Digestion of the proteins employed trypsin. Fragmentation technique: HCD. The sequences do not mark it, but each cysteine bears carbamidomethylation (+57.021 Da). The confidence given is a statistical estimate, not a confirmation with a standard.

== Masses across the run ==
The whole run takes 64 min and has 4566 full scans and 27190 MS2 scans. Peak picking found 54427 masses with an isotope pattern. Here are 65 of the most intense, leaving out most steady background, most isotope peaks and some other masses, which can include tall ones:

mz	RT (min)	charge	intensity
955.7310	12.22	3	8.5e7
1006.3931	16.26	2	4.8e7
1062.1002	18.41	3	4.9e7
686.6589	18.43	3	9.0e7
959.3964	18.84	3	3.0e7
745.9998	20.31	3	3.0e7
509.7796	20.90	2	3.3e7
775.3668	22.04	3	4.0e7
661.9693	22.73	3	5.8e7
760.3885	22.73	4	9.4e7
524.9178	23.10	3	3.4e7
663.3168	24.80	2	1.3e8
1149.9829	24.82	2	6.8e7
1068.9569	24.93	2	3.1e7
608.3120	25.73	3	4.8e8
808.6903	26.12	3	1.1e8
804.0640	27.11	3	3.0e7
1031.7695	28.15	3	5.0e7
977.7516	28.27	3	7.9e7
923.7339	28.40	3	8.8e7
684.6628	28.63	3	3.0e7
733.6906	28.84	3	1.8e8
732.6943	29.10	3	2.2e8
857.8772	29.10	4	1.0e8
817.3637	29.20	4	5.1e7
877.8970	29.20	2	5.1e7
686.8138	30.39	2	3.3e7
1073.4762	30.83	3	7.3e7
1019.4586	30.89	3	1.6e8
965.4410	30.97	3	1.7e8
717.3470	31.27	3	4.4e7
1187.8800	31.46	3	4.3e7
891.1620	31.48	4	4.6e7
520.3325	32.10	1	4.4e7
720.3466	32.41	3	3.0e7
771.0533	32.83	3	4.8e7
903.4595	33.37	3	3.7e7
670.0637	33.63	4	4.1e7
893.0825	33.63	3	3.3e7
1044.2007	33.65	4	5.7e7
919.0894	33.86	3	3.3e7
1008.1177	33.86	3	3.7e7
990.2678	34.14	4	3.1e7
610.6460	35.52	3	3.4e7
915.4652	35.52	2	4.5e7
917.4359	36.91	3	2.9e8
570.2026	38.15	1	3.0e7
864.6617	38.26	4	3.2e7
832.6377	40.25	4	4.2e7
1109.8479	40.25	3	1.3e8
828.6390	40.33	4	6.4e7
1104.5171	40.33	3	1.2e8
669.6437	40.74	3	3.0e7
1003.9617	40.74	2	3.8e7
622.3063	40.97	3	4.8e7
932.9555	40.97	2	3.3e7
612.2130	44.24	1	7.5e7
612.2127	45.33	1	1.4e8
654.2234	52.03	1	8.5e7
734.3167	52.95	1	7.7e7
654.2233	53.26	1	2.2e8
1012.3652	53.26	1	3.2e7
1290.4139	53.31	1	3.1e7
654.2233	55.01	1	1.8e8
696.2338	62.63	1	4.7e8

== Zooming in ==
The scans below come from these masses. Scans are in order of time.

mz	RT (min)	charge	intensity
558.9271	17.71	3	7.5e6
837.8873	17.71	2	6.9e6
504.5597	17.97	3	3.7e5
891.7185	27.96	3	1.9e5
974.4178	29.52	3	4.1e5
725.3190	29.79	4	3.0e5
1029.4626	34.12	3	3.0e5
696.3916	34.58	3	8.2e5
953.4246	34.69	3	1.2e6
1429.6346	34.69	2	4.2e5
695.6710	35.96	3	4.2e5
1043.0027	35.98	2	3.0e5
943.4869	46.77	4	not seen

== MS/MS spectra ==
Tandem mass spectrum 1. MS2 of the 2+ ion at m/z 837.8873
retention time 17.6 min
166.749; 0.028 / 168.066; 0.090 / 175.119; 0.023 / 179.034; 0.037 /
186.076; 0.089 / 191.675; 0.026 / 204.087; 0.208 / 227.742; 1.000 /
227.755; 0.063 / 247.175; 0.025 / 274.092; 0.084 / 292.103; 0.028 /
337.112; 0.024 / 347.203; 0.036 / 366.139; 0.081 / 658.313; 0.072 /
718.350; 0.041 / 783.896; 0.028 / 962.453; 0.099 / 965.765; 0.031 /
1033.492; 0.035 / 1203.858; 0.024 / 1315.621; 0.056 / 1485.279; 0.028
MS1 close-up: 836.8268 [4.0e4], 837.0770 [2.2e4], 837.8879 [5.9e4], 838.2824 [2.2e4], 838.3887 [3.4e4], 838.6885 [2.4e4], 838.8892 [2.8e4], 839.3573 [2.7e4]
ID: GSSQPGQAPSAGTSDTAR
Est. probability: 0.90
Fragment assignments: y1 at 175.119 | y3 at 347.203 | y10 at 962.453 | y11 at 1033.492 | y14 at 1315.621 | y14++ at 658.313

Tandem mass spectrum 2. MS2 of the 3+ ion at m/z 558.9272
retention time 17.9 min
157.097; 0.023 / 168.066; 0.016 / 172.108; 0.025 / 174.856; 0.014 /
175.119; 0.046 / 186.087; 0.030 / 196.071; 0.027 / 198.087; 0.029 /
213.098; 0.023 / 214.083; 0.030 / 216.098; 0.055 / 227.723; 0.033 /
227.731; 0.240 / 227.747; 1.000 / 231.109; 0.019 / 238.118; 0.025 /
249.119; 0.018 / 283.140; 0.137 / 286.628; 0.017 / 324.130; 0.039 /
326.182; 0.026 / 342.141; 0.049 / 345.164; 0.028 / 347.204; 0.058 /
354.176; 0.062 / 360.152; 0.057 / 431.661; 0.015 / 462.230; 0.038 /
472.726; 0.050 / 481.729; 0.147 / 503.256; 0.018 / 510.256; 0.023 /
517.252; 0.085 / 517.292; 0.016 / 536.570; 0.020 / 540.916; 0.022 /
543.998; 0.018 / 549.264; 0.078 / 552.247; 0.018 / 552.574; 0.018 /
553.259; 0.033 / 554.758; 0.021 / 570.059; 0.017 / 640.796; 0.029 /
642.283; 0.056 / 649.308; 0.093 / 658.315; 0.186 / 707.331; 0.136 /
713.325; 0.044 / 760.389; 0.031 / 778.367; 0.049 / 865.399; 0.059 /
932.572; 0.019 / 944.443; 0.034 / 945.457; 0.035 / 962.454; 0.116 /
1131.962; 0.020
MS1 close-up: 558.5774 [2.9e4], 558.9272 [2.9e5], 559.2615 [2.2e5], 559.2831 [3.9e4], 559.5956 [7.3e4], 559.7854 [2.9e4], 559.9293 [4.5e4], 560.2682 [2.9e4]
Same neutral mass as scan 1, in a different charge state and at about the same time. Shared peaks include that scan's y1, y3, y10 and y14++.
ID: GSSQPGQAPSAGTSDTAR
Est. probability: 0.99
Fragment assignments: y1 at 175.119 | y3 at 347.204 | y4 at 462.230 | y5 at 549.264 | y7 at 707.331 | y8 at 778.367 | y9 at 865.399 | y10 at 962.454 | y10++ at 481.729 | y11++ at 517.252 | y14++ at 658.315 | b4 at 360.152 | b7 at 642.283 | b8 at 713.325 | y7-H2O++ at 345.164 | y10-H2O at 944.443 | y10-H2O++ at 472.726 | y14-H2O++ at 649.308 | b3-H2O at 214.083 | b4-H2O at 342.141 | parent-NH3+++ at 553.259 | internal-GQ at 186.087 | internal-SQ-H2O at 198.087 | internal-SQ at 216.098 | internal-QPG at 283.140 | internal-PGQA at 354.176

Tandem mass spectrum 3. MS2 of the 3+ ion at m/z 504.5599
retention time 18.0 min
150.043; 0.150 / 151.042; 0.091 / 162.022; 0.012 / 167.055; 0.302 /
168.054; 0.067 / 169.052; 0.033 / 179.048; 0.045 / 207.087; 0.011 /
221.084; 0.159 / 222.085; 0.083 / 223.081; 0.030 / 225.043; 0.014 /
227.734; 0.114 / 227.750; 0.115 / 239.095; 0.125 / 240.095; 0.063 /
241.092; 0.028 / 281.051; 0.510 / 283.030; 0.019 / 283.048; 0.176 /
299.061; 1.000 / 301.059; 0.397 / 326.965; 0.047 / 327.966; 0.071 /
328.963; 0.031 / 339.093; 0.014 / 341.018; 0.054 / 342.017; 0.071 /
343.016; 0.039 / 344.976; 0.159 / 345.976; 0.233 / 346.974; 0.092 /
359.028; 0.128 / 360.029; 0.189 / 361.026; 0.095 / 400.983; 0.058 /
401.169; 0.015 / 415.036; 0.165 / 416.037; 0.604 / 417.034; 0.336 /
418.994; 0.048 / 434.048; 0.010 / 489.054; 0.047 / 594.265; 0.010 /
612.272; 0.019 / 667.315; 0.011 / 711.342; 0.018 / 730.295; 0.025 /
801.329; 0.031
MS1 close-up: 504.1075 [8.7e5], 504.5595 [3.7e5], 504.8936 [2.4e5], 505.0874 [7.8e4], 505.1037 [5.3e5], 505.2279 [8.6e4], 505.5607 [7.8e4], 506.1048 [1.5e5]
ID: GPNGASAGVAAQHSQC
Est. probability: 0.55
Could also be: something unlisted - 0.45
Fragment assignments: y1 at 179.048 | y6 at 730.295 | y7 at 801.329 | y7++ at 401.169 | b8 at 612.272 | b9 at 711.342 | b15++ at 667.315 | b8-H2O at 594.265

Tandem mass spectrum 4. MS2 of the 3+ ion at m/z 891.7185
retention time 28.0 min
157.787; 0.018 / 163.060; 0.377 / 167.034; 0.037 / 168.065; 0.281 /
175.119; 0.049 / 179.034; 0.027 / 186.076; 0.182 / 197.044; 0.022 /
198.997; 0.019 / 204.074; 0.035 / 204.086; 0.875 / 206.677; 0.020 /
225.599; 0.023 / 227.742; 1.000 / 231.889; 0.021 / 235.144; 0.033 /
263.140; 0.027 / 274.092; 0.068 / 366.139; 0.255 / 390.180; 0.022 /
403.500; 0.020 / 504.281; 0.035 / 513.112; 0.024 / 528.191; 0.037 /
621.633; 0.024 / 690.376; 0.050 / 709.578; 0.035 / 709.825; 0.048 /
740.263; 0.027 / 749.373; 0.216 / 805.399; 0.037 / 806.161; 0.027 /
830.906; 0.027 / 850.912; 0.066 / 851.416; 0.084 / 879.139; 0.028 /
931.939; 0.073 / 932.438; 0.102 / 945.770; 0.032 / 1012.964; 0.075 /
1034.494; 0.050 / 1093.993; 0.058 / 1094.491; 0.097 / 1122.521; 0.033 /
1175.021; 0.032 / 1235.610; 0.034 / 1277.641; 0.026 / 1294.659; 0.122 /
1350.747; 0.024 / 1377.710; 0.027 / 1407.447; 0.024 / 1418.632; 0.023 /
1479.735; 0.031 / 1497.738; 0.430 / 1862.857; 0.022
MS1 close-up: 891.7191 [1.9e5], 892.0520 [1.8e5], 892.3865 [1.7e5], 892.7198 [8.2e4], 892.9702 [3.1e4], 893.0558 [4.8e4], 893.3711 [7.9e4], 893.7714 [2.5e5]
ID: VYIN(HexNAc2Hex6)DSVELSR
Est. probability: 0.90
Fragment assignments: y1 at 175.119 | y4 at 504.281 | y6 at 690.376 | y7 at 805.399 | b2 at 263.140 | a2 at 235.144 | HexNAc-2H2O at 168.065 | HexNAc-H2O at 186.076 | HexNAc at 204.086 | HexHexNAc at 366.139 | Hex2HexNAc at 528.191 | Y3+++ at 621.633 | Y1++ at 749.373 | Y2++ at 850.912 | Y3++ at 931.939 | Y4++ at 1012.964 | Y5++ at 1093.993 | Y0 at 1294.659 | Y1 at 1497.738 | Y3 at 1862.857 | Y2++ isotope at 851.416 | Y3++ isotope at 932.438 | Y5++ isotope at 1094.491

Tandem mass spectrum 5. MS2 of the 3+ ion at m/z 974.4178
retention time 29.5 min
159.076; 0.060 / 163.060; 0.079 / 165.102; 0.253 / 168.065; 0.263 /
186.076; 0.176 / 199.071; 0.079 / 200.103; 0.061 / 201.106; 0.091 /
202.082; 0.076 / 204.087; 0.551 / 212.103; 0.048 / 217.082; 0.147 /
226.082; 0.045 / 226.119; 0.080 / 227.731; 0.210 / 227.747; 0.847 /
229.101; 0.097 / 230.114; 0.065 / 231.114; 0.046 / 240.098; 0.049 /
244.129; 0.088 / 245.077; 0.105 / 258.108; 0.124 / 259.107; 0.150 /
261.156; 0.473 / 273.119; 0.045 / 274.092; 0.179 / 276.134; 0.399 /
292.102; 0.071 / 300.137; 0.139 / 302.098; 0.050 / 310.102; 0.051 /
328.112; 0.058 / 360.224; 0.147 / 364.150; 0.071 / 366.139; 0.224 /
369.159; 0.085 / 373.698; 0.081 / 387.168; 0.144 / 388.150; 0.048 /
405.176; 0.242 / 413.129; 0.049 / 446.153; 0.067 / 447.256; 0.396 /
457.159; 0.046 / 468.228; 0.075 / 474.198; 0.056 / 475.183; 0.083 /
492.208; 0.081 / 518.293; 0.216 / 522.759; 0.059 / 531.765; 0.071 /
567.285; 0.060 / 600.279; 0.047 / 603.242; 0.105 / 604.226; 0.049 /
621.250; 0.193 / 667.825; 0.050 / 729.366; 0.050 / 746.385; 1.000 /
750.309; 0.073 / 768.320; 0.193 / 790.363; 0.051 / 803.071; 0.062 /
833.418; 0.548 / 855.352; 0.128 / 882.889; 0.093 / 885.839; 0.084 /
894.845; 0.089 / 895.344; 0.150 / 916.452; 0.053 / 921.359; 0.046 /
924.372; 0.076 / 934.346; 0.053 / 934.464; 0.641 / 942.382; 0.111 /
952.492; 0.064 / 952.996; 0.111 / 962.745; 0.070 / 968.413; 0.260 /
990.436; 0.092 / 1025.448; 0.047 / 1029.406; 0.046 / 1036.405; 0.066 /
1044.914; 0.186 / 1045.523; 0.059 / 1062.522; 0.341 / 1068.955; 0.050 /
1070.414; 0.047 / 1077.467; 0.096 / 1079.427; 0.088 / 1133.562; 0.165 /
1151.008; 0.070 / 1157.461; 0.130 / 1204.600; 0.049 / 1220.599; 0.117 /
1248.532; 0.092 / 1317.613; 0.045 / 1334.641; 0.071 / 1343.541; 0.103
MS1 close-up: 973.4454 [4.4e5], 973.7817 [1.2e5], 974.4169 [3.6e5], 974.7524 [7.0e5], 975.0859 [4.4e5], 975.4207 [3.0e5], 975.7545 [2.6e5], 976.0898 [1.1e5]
ID: FQESEFSSSQGEDENSAQTSPMASVNK
Est. probability: 0.99
Fragment assignments: y2 at 261.156 | y3 at 360.224 | y4 at 447.256 | y5 at 518.293 | y7 at 746.385 | y7++ at 373.698 | y8 at 833.418 | y9 at 934.464 | y10 at 1062.522 | y10++ at 531.765 | y11 at 1133.562 | y11++ at 567.285 | y12 at 1220.599 | y13 at 1334.641 | y13++ at 667.825 | y17++ at 882.889 | y19++ at 990.436 | y21++ at 1077.467 | y22++ at 1151.008 | b2 at 276.134 | b3 at 405.176 | b4 at 492.208 | b5 at 621.250 | b6 at 768.320 | b7 at 855.352 | b8 at 942.382 | b9 at 1029.406 | b12 at 1343.541 | y2-NH3 at 244.129 | y7-NH3 at 729.366 | y9-H2O at 916.452 | y10-H2O++ at 522.759 | y13-NH3 at 1317.613 | y21-NH3++ at 1068.955 | b2-NH3 at 259.107 | b3-H2O at 387.168 | b3-NH3 at 388.150 | b4-H2O at 474.198 | b4-NH3 at 475.183 | b5-H2O at 603.242 | b5-NH3 at 604.226 | b6-H2O at 750.309 | b8-H2O at 924.372 | parent-H2O+++ at 968.413 | internal-SA at 159.076 | internal-ES-H2O at 199.071 | internal-AQ at 200.103 | internal-PM-CO at 201.106 | internal-NS at 202.082 | internal-QT-H2O at 212.103 | internal-ES at 217.082 | internal-PM at 229.101 | internal-QT at 230.114 | internal-QE-H2O at 240.098 | internal-ED at 245.077 | internal-QE at 258.108 | internal-SQG at 273.119 | internal-PMA at 300.137 | internal-GED at 302.098 | internal-SEF at 364.150 | internal-DENS at 446.153 | internal-PMASVN at 600.279

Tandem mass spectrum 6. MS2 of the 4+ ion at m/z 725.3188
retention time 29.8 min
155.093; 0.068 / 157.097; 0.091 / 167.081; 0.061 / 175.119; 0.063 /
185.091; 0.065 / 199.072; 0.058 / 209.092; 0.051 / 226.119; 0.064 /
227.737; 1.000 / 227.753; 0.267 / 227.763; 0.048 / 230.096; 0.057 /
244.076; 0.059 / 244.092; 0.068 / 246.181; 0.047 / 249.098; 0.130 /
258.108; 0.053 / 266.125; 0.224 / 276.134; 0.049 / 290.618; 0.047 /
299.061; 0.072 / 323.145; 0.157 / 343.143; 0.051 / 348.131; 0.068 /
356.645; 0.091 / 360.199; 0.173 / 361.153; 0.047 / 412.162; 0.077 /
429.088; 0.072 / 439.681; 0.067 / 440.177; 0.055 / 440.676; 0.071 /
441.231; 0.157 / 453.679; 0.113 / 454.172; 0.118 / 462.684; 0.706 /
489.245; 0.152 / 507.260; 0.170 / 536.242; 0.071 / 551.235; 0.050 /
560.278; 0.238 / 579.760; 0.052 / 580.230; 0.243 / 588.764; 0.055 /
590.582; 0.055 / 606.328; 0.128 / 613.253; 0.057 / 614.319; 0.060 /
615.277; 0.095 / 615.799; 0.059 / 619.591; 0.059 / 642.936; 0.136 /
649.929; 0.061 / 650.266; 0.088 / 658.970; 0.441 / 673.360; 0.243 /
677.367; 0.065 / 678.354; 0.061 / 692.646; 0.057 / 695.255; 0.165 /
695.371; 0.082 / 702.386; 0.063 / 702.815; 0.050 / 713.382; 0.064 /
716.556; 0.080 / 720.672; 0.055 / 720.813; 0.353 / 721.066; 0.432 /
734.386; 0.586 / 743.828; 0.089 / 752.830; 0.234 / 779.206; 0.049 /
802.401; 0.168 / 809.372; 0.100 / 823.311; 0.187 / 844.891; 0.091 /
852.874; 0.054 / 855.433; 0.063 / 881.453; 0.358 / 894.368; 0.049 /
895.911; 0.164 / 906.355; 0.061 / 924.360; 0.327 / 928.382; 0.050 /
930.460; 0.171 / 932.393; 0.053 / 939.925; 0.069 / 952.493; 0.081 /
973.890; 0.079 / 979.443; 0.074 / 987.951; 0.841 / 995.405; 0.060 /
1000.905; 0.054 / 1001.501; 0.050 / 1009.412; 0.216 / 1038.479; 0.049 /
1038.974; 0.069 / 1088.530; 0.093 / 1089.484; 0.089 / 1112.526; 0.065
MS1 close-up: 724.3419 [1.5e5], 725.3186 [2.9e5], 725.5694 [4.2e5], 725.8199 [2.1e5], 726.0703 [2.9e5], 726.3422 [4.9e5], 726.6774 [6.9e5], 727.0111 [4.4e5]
ID: HQGPCDQTPSPCHGVQCAFGAVCTVK
Est. probability: 0.99
Fragment assignments: y2 at 246.181 | y4 at 507.260 | y5 at 606.328 | y6 at 677.367 | y7 at 734.386 | y8 at 881.453 | y8++ at 441.231 | y9 at 952.493 | y10 at 1112.526 | y16++ at 895.911 | y18++ at 987.951 | y18+++ at 658.970 | y19++ at 1038.479 | y19+++ at 692.646 | b2 at 266.125 | b3 at 323.145 | b5 at 580.230 | b5++ at 290.618 | b6 at 695.255 | b6++ at 348.131 | b7 at 823.311 | b7++ at 412.162 | b8 at 924.360 | b8++ at 462.684 | b17++ at 973.890 | b18++ at 1009.412 | y4-H2O at 489.245 | y18-NH3++ at 979.443 | b2-NH3 at 249.098 | b8-H2O at 906.355 | b8-H2O++ at 453.679 | b8-NH3++ at 454.172 | b18-NH3++ at 1000.905 | parent-H2O++++ at 720.813 | parent-NH3++++ at 721.066 | internal-GV at 157.097 | internal-PS-H2O at 167.081 | internal-PS at 185.091 | internal-DQ at 244.092 | internal-AFG at 276.134 | internal-VCT-H2O at 343.143 | internal-VCT at 361.153 | internal-PCHGV at 551.235 | y19++ isotope at 1038.974

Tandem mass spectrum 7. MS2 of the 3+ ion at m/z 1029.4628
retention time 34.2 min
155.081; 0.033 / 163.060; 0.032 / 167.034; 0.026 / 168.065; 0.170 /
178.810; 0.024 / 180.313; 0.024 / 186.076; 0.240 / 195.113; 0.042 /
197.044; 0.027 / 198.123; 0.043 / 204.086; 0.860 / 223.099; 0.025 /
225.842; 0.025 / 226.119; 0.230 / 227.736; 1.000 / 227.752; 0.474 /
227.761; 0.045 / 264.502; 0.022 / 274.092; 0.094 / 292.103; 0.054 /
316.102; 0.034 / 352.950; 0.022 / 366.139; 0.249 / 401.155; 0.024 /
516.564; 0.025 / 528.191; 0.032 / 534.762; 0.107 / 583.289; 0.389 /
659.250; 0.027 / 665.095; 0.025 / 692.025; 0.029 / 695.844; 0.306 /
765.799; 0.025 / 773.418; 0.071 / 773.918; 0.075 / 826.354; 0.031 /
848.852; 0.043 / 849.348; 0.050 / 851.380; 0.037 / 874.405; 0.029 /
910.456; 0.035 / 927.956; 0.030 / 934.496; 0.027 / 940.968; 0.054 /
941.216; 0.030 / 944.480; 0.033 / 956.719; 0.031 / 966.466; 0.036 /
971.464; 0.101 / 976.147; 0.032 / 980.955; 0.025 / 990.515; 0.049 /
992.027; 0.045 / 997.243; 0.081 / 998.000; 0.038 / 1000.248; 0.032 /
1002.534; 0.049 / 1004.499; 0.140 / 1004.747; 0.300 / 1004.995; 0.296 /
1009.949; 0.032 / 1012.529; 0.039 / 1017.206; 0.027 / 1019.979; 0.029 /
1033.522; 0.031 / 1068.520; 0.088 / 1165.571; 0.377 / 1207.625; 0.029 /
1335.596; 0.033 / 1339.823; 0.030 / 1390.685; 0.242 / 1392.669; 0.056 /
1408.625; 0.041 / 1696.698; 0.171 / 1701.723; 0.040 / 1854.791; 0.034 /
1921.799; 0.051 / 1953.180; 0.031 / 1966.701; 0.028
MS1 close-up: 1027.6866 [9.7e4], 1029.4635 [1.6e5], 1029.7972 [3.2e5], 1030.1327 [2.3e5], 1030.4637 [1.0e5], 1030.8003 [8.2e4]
ID: QNSSSSQGSSSNSGGSSGIPQPPPGMSFYAAK
Est. probability: 0.60
Could also be: something unlisted - 0.40
Fragment assignments: y8 at 874.405 | y9 at 971.464 | y10 at 1068.520 | y10++ at 534.762 | y11 at 1165.571 | y11++ at 583.289 | y13 at 1390.685 | y13++ at 695.844 | y28++ at 1335.596 | b19 at 1696.698 | b21 at 1921.799

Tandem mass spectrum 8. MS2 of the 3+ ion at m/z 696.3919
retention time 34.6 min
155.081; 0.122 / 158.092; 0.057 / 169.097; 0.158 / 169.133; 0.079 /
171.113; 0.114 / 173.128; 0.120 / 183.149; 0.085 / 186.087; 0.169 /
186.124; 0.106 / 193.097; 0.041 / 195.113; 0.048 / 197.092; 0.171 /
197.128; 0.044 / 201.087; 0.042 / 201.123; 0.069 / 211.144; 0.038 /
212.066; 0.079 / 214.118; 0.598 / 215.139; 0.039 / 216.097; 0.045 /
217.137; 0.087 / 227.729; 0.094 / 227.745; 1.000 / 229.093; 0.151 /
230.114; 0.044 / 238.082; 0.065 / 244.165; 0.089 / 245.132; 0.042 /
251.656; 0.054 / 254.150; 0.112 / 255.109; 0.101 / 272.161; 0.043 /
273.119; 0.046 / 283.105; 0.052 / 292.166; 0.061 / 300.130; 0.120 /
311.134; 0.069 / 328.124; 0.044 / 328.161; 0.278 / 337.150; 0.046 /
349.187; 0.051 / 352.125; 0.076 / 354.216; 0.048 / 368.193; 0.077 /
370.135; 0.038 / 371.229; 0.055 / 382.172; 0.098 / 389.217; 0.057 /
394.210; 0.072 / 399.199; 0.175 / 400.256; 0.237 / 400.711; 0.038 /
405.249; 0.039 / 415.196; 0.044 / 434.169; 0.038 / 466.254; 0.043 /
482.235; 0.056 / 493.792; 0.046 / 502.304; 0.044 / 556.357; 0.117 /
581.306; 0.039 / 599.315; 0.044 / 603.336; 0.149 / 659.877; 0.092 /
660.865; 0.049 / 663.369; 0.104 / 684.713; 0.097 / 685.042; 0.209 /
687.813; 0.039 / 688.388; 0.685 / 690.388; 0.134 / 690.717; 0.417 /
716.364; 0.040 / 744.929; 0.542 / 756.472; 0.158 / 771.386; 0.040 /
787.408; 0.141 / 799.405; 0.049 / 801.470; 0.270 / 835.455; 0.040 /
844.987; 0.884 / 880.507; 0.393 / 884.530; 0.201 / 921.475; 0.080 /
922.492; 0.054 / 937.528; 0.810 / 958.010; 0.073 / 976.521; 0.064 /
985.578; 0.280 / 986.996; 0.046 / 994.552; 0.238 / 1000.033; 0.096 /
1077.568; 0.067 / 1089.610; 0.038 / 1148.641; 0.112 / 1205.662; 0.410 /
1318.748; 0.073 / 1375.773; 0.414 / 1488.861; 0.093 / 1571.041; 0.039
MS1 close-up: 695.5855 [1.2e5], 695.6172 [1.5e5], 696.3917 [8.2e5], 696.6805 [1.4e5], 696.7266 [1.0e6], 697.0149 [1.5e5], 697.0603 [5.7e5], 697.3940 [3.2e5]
ID: VNNASLIGLGYTQSLRPGVK
Est. probability: 0.99
Fragment assignments: y4 at 400.256 | y5 at 556.357 | y7 at 756.472 | y8 at 884.530 | y9 at 985.578 | y10 at 1148.641 | y11 at 1205.662 | y11++ at 603.336 | y12 at 1318.748 | y12++ at 659.877 | y13 at 1375.773 | y13++ at 688.388 | y14 at 1488.861 | y14++ at 744.929 | y15++ at 801.470 | y16++ at 844.987 | y17++ at 880.507 | y18++ at 937.528 | y19++ at 994.552 | y19+++ at 663.369 | b2 at 214.118 | b3 at 328.161 | b4 at 399.199 | b6 at 599.315 | b2-NH3 at 197.092 | b3-NH3 at 311.134 | b4-NH3 at 382.172 | b6-H2O at 581.306 | b10-NH3 at 922.492 | b16-H2O++ at 835.455 | a2 at 186.124 | parent-H2O+++ at 690.388 | parent-NH3+++ at 690.717 | internal-PG at 155.081 | internal-NA-CO at 158.092 | internal-IG at 171.113 | internal-SL-CO at 173.128 | internal-NA at 186.087 | internal-SL at 201.123 | internal-QS at 216.097 | internal-NN at 229.093 | internal-TQ at 230.114 | internal-PGV at 254.150 | internal-NAS-H2O at 255.109 | internal-ASL at 272.161 | internal-NAS at 273.119 | internal-NNA at 300.130 | internal-SLIG at 371.229

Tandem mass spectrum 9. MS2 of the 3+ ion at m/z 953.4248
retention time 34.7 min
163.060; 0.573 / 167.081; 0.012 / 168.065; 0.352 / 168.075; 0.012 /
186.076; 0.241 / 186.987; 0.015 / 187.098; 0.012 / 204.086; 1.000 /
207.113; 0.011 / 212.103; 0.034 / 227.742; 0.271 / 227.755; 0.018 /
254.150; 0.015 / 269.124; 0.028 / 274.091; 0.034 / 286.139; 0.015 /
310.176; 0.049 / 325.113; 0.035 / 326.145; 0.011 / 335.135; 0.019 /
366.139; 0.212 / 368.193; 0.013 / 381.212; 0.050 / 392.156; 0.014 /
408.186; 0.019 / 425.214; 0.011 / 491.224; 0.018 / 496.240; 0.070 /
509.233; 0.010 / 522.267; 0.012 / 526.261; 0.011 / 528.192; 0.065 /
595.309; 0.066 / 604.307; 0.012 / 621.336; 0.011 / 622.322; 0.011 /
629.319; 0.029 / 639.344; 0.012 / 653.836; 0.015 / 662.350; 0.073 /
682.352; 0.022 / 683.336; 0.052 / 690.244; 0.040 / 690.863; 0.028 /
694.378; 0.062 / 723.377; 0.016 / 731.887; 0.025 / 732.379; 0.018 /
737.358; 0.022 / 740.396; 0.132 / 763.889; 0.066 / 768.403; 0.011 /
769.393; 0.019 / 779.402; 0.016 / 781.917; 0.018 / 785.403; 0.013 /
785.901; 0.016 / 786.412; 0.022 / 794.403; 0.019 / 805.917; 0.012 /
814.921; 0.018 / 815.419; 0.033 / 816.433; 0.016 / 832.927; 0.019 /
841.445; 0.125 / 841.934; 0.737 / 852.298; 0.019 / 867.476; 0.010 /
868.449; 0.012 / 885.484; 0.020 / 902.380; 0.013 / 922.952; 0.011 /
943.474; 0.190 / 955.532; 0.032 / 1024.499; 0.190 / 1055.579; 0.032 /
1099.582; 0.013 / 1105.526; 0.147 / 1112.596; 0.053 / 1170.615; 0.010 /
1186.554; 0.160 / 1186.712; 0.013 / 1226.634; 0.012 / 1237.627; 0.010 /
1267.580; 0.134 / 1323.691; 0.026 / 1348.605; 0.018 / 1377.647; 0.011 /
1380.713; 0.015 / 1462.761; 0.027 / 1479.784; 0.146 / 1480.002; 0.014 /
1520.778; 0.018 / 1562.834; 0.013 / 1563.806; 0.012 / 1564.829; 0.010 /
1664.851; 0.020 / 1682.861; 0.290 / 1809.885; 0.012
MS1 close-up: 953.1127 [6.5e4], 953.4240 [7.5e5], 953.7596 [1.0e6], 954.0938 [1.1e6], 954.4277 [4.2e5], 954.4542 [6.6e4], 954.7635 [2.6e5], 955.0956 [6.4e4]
ID: VGPN(HexNAc2Hex6)GTLFVVDAYK
Est. probability: 0.90
Fragment assignments: y2 at 310.176 | y3 at 381.212 | y4 at 496.240 | y5 at 595.309 | y6 at 694.378 | y7 at 841.445 | y9 at 1055.579 | y10 at 1112.596 | y11 at 1226.634 | y12 at 1323.691 | y12++ at 662.350 | y13 at 1380.713 | y13++ at 690.863 | b3 at 254.150 | b4 at 368.193 | b5 at 425.214 | b6 at 526.261 | b7 at 639.344 | b8 at 786.412 | b9 at 885.484 | b11 at 1099.582 | b12 at 1170.615 | y12-NH3++ at 653.836 | y13-NH3++ at 682.352 | b5-NH3 at 408.186 | b6-NH3 at 509.233 | b7-H2O at 621.336 | b7-NH3 at 622.322 | b8-H2O at 768.403 | b8-NH3 at 769.393 | b9-H2O at 867.476 | b9-NH3 at 868.449 | HexNAc-2H2O at 168.065 | HexNAc-H2O at 186.076 | HexNAc at 204.086 | HexHexNAc at 366.139 | Hex2HexNAc at 528.192 | Y2+++ at 629.319 | Y3+++ at 683.336 | Y4+++ at 737.358 | Y0++ at 740.396 | Y1++ at 841.934 | Y2++ at 943.474 | Y3++ at 1024.499 | Y4++ at 1105.526 | Y5++ at 1186.554 | Y0 at 1479.784 | Y1 at 1682.861 | internal-PN at 212.103 | internal-GPN at 269.124 | internal-VDA at 286.139 | internal-GPNG at 326.145

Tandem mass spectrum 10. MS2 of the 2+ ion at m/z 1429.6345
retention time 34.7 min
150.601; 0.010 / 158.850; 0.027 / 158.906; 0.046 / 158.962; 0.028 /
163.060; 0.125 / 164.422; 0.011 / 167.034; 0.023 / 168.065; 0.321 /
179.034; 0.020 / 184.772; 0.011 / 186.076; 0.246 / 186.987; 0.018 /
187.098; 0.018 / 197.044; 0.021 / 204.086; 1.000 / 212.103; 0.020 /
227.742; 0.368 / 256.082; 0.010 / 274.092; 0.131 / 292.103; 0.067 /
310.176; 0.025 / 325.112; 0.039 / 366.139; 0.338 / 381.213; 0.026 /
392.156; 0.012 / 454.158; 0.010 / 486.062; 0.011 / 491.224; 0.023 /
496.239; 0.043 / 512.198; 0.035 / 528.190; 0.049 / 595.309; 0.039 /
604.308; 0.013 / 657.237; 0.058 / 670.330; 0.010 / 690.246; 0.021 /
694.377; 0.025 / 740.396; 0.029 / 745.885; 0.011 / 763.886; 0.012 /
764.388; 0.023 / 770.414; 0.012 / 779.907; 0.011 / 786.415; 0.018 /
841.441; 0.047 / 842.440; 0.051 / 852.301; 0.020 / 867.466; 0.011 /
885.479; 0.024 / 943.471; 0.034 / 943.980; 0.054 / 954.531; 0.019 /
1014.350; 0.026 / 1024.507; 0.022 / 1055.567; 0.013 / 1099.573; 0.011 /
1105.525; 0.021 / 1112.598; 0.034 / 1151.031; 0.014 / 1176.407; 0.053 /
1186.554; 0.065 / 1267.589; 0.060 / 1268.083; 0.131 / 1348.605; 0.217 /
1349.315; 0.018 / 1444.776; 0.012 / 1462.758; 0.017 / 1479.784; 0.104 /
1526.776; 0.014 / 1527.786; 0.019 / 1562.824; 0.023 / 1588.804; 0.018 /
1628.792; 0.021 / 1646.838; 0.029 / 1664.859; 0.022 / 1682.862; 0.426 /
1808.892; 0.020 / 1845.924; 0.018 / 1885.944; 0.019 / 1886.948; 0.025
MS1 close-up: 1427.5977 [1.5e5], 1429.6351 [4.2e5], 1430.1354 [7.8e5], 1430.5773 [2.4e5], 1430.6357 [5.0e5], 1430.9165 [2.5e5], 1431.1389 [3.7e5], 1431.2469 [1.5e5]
ID: VGPNGTLFVVDAYK carrying about 1378 Da of N-glycan of unsettled composition
Est. probability: 0.90
Fragment assignments: y2 at 310.176 | y3 at 381.213 | y4 at 496.239 | y5 at 595.309 | y6 at 694.377 | y7 at 841.441 | y8 at 954.531 | y9 at 1055.567 | y10 at 1112.598 | b8 at 786.415 | b9 at 885.479 | b11 at 1099.573 | b9-H2O at 867.466 | HexNAc-2H2O at 168.065 | HexNAc-H2O at 186.076 | HexNAc at 204.086 | HexHexNAc at 366.139 | Hex2HexNAc at 528.190 | Y0++ at 740.396 | Y2++ at 943.471 | Y3++ at 1024.507 | Y4++ at 1105.525 | Y5++ at 1186.554 | Y0 at 1479.784 | Y1 at 1682.862 | Y2 at 1885.944 | internal-PN at 212.103 | y7 isotope at 842.440 | Y2++ isotope at 943.980 | Y2 isotope at 1886.948

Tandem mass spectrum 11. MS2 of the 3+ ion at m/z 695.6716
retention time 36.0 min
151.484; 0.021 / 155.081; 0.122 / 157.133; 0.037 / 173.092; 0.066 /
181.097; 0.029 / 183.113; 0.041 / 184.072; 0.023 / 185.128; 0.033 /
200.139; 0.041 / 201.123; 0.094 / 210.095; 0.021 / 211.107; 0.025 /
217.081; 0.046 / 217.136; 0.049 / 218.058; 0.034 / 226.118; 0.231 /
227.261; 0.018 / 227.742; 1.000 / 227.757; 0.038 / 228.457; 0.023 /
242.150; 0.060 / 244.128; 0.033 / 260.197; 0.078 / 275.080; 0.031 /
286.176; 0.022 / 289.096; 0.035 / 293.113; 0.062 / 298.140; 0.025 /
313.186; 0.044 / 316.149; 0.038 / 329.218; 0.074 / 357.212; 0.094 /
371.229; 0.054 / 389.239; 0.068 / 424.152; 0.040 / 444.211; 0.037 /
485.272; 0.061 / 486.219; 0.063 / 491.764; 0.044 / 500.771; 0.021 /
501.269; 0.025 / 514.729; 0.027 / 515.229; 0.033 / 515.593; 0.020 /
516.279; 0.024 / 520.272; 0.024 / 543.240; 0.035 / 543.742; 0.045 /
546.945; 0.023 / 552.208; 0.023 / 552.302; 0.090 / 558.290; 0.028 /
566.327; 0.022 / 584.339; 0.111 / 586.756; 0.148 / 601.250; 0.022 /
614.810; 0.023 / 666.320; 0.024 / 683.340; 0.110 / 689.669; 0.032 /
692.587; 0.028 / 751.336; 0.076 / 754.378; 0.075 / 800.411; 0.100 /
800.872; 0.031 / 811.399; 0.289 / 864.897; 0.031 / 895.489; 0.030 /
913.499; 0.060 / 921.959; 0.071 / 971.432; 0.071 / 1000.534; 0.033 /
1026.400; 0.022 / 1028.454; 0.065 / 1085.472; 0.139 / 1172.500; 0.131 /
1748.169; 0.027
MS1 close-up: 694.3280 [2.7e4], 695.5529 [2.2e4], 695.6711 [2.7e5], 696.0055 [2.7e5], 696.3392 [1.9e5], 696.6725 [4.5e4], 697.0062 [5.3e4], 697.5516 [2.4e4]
ID: ATAIQVTDISGGCGAMYEIK
Est. probability: 0.99
Fragment assignments: y2 at 260.197 | y3 at 389.239 | y4 at 552.302 | y5 at 683.340 | y6 at 754.378 | y7 at 811.399 | y8 at 971.432 | y8++ at 486.219 | y9 at 1028.454 | y9++ at 514.729 | y10 at 1085.472 | y10++ at 543.240 | y11 at 1172.500 | y11++ at 586.756 | y14++ at 751.336 | y15++ at 800.872 | y16++ at 864.897 | b2 at 173.092 | b3 at 244.128 | b4 at 357.212 | b5 at 485.272 | b6 at 584.339 | b8 at 800.411 | b9 at 913.499 | b10 at 1000.534 | y3-H2O at 371.229 | y5-NH3 at 666.320 | b2-H2O at 155.081 | b3-H2O at 226.118 | b6-H2O at 566.327 | b9-H2O at 895.489 | a4 at 329.218 | parent-H2O+++ at 689.669 | internal-AI-CO at 157.133 | internal-VT-H2O at 183.113 | internal-AI at 185.128 | internal-VT at 201.123 | internal-TD at 217.081 | internal-GC at 218.058 | internal-IQ at 242.150 | internal-GGC at 275.080 | internal-TAI at 286.176 | internal-CGA at 289.096 | internal-YE at 293.113 | internal-VTD-H2O at 298.140 | internal-AIQ at 313.186 | internal-VTD at 316.149 | internal-MYE at 424.152 | internal-QVTD at 444.211 | y9++ isotope at 515.229 | y10++ isotope at 543.742

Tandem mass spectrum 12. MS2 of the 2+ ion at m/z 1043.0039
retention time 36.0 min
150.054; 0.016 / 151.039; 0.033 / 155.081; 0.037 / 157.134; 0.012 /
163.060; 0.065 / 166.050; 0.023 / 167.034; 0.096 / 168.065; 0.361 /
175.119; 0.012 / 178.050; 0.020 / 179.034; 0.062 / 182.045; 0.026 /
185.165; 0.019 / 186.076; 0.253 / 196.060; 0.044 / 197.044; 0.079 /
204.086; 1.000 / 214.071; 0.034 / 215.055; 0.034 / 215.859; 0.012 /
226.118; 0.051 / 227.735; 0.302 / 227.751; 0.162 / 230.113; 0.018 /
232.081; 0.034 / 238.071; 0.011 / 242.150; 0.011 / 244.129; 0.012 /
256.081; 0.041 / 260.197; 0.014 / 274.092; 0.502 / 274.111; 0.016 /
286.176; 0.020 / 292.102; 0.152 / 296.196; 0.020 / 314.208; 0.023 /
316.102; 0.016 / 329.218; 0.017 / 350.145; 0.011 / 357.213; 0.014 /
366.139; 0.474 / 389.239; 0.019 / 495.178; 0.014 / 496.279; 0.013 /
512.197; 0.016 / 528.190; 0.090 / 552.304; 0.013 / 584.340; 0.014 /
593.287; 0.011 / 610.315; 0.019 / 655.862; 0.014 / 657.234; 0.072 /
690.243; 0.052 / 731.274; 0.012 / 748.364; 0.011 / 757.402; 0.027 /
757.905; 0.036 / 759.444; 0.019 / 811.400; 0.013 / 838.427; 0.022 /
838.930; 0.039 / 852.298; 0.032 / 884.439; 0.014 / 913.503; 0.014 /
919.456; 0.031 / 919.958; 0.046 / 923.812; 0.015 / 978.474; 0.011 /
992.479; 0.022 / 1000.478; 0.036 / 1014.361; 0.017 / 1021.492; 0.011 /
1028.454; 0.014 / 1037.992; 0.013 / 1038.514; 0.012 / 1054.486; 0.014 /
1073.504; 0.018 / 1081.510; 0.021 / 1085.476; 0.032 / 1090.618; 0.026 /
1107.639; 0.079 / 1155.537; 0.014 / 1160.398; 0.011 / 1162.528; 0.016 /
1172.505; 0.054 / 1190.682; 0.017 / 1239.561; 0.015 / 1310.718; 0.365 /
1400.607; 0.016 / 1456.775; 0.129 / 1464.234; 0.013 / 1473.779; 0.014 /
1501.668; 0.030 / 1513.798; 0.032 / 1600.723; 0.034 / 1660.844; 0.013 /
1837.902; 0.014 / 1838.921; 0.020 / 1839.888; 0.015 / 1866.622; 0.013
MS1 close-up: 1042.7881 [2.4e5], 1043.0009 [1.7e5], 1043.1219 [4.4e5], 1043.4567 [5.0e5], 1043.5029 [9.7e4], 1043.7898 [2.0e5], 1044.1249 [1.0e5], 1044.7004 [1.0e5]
The same neutral mass as scan 11, in a different charge state and at about the same time. The peaks in common include that scan's b9, y2, y3, y4, y7, y9, y10 and y11.
ID: ATAIQVTDISGGCGAMYEIK
Est. probability: 0.90
Fragment assignments: y2 at 260.197 | y3 at 389.239 | y4 at 552.304 | y7 at 811.400 | y9 at 1028.454 | y10 at 1085.476 | y11 at 1172.505 | y13 at 1400.607 | y14 at 1501.668 | y15 at 1600.723 | b3 at 244.129 | b4 at 357.213 | b6 at 584.340 | b9 at 913.503 | b2-H2O at 155.081 | b3-H2O at 226.118 | a4 at 329.218

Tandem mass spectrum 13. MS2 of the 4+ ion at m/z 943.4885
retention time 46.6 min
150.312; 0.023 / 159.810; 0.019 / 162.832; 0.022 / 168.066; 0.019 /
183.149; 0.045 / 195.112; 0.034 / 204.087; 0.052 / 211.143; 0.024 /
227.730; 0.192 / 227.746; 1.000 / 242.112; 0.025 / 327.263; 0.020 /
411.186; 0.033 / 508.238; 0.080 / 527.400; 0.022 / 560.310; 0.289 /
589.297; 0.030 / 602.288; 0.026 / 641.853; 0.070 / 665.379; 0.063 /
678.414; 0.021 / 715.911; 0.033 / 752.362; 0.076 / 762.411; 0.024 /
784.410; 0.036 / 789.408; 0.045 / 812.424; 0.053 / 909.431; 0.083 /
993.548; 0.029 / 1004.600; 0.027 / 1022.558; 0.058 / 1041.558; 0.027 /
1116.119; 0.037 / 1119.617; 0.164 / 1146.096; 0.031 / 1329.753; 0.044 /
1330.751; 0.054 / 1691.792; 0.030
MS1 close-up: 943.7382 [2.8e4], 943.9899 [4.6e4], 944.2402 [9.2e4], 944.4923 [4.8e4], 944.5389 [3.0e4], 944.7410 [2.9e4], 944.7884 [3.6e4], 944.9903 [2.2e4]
ID: not identified

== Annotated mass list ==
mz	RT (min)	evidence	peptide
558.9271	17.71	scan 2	GSSQPGQAPSAGTSDTAR
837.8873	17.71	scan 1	GSSQPGQAPSAGTSDTAR
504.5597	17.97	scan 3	GPNGASAGVAAQHSQC (uncertain)
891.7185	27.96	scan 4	VYIN(HexNAc2Hex6)DSVELSR
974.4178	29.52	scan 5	FQESEFSSSQGEDENSAQTSPMASVNK
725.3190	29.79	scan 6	HQGPCDQTPSPCHGVQCAFGAVCTVK
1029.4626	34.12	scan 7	QNSSSSQGSSSNSGGSSGIPQPPPGMSFYAAK (uncertain)
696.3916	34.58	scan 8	VNNASLIGLGYTQSLRPGVK
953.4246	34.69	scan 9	VGPN(HexNAc2Hex6)GTLFVVDAYK
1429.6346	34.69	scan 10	VGPNGTLFVVDAYK plus an N-glycan near 1378 Da; its composition is open
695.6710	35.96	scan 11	ATAIQVTDISGGCGAMYEIK
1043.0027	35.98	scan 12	ATAIQVTDISGGCGAMYEIK
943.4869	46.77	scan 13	unknown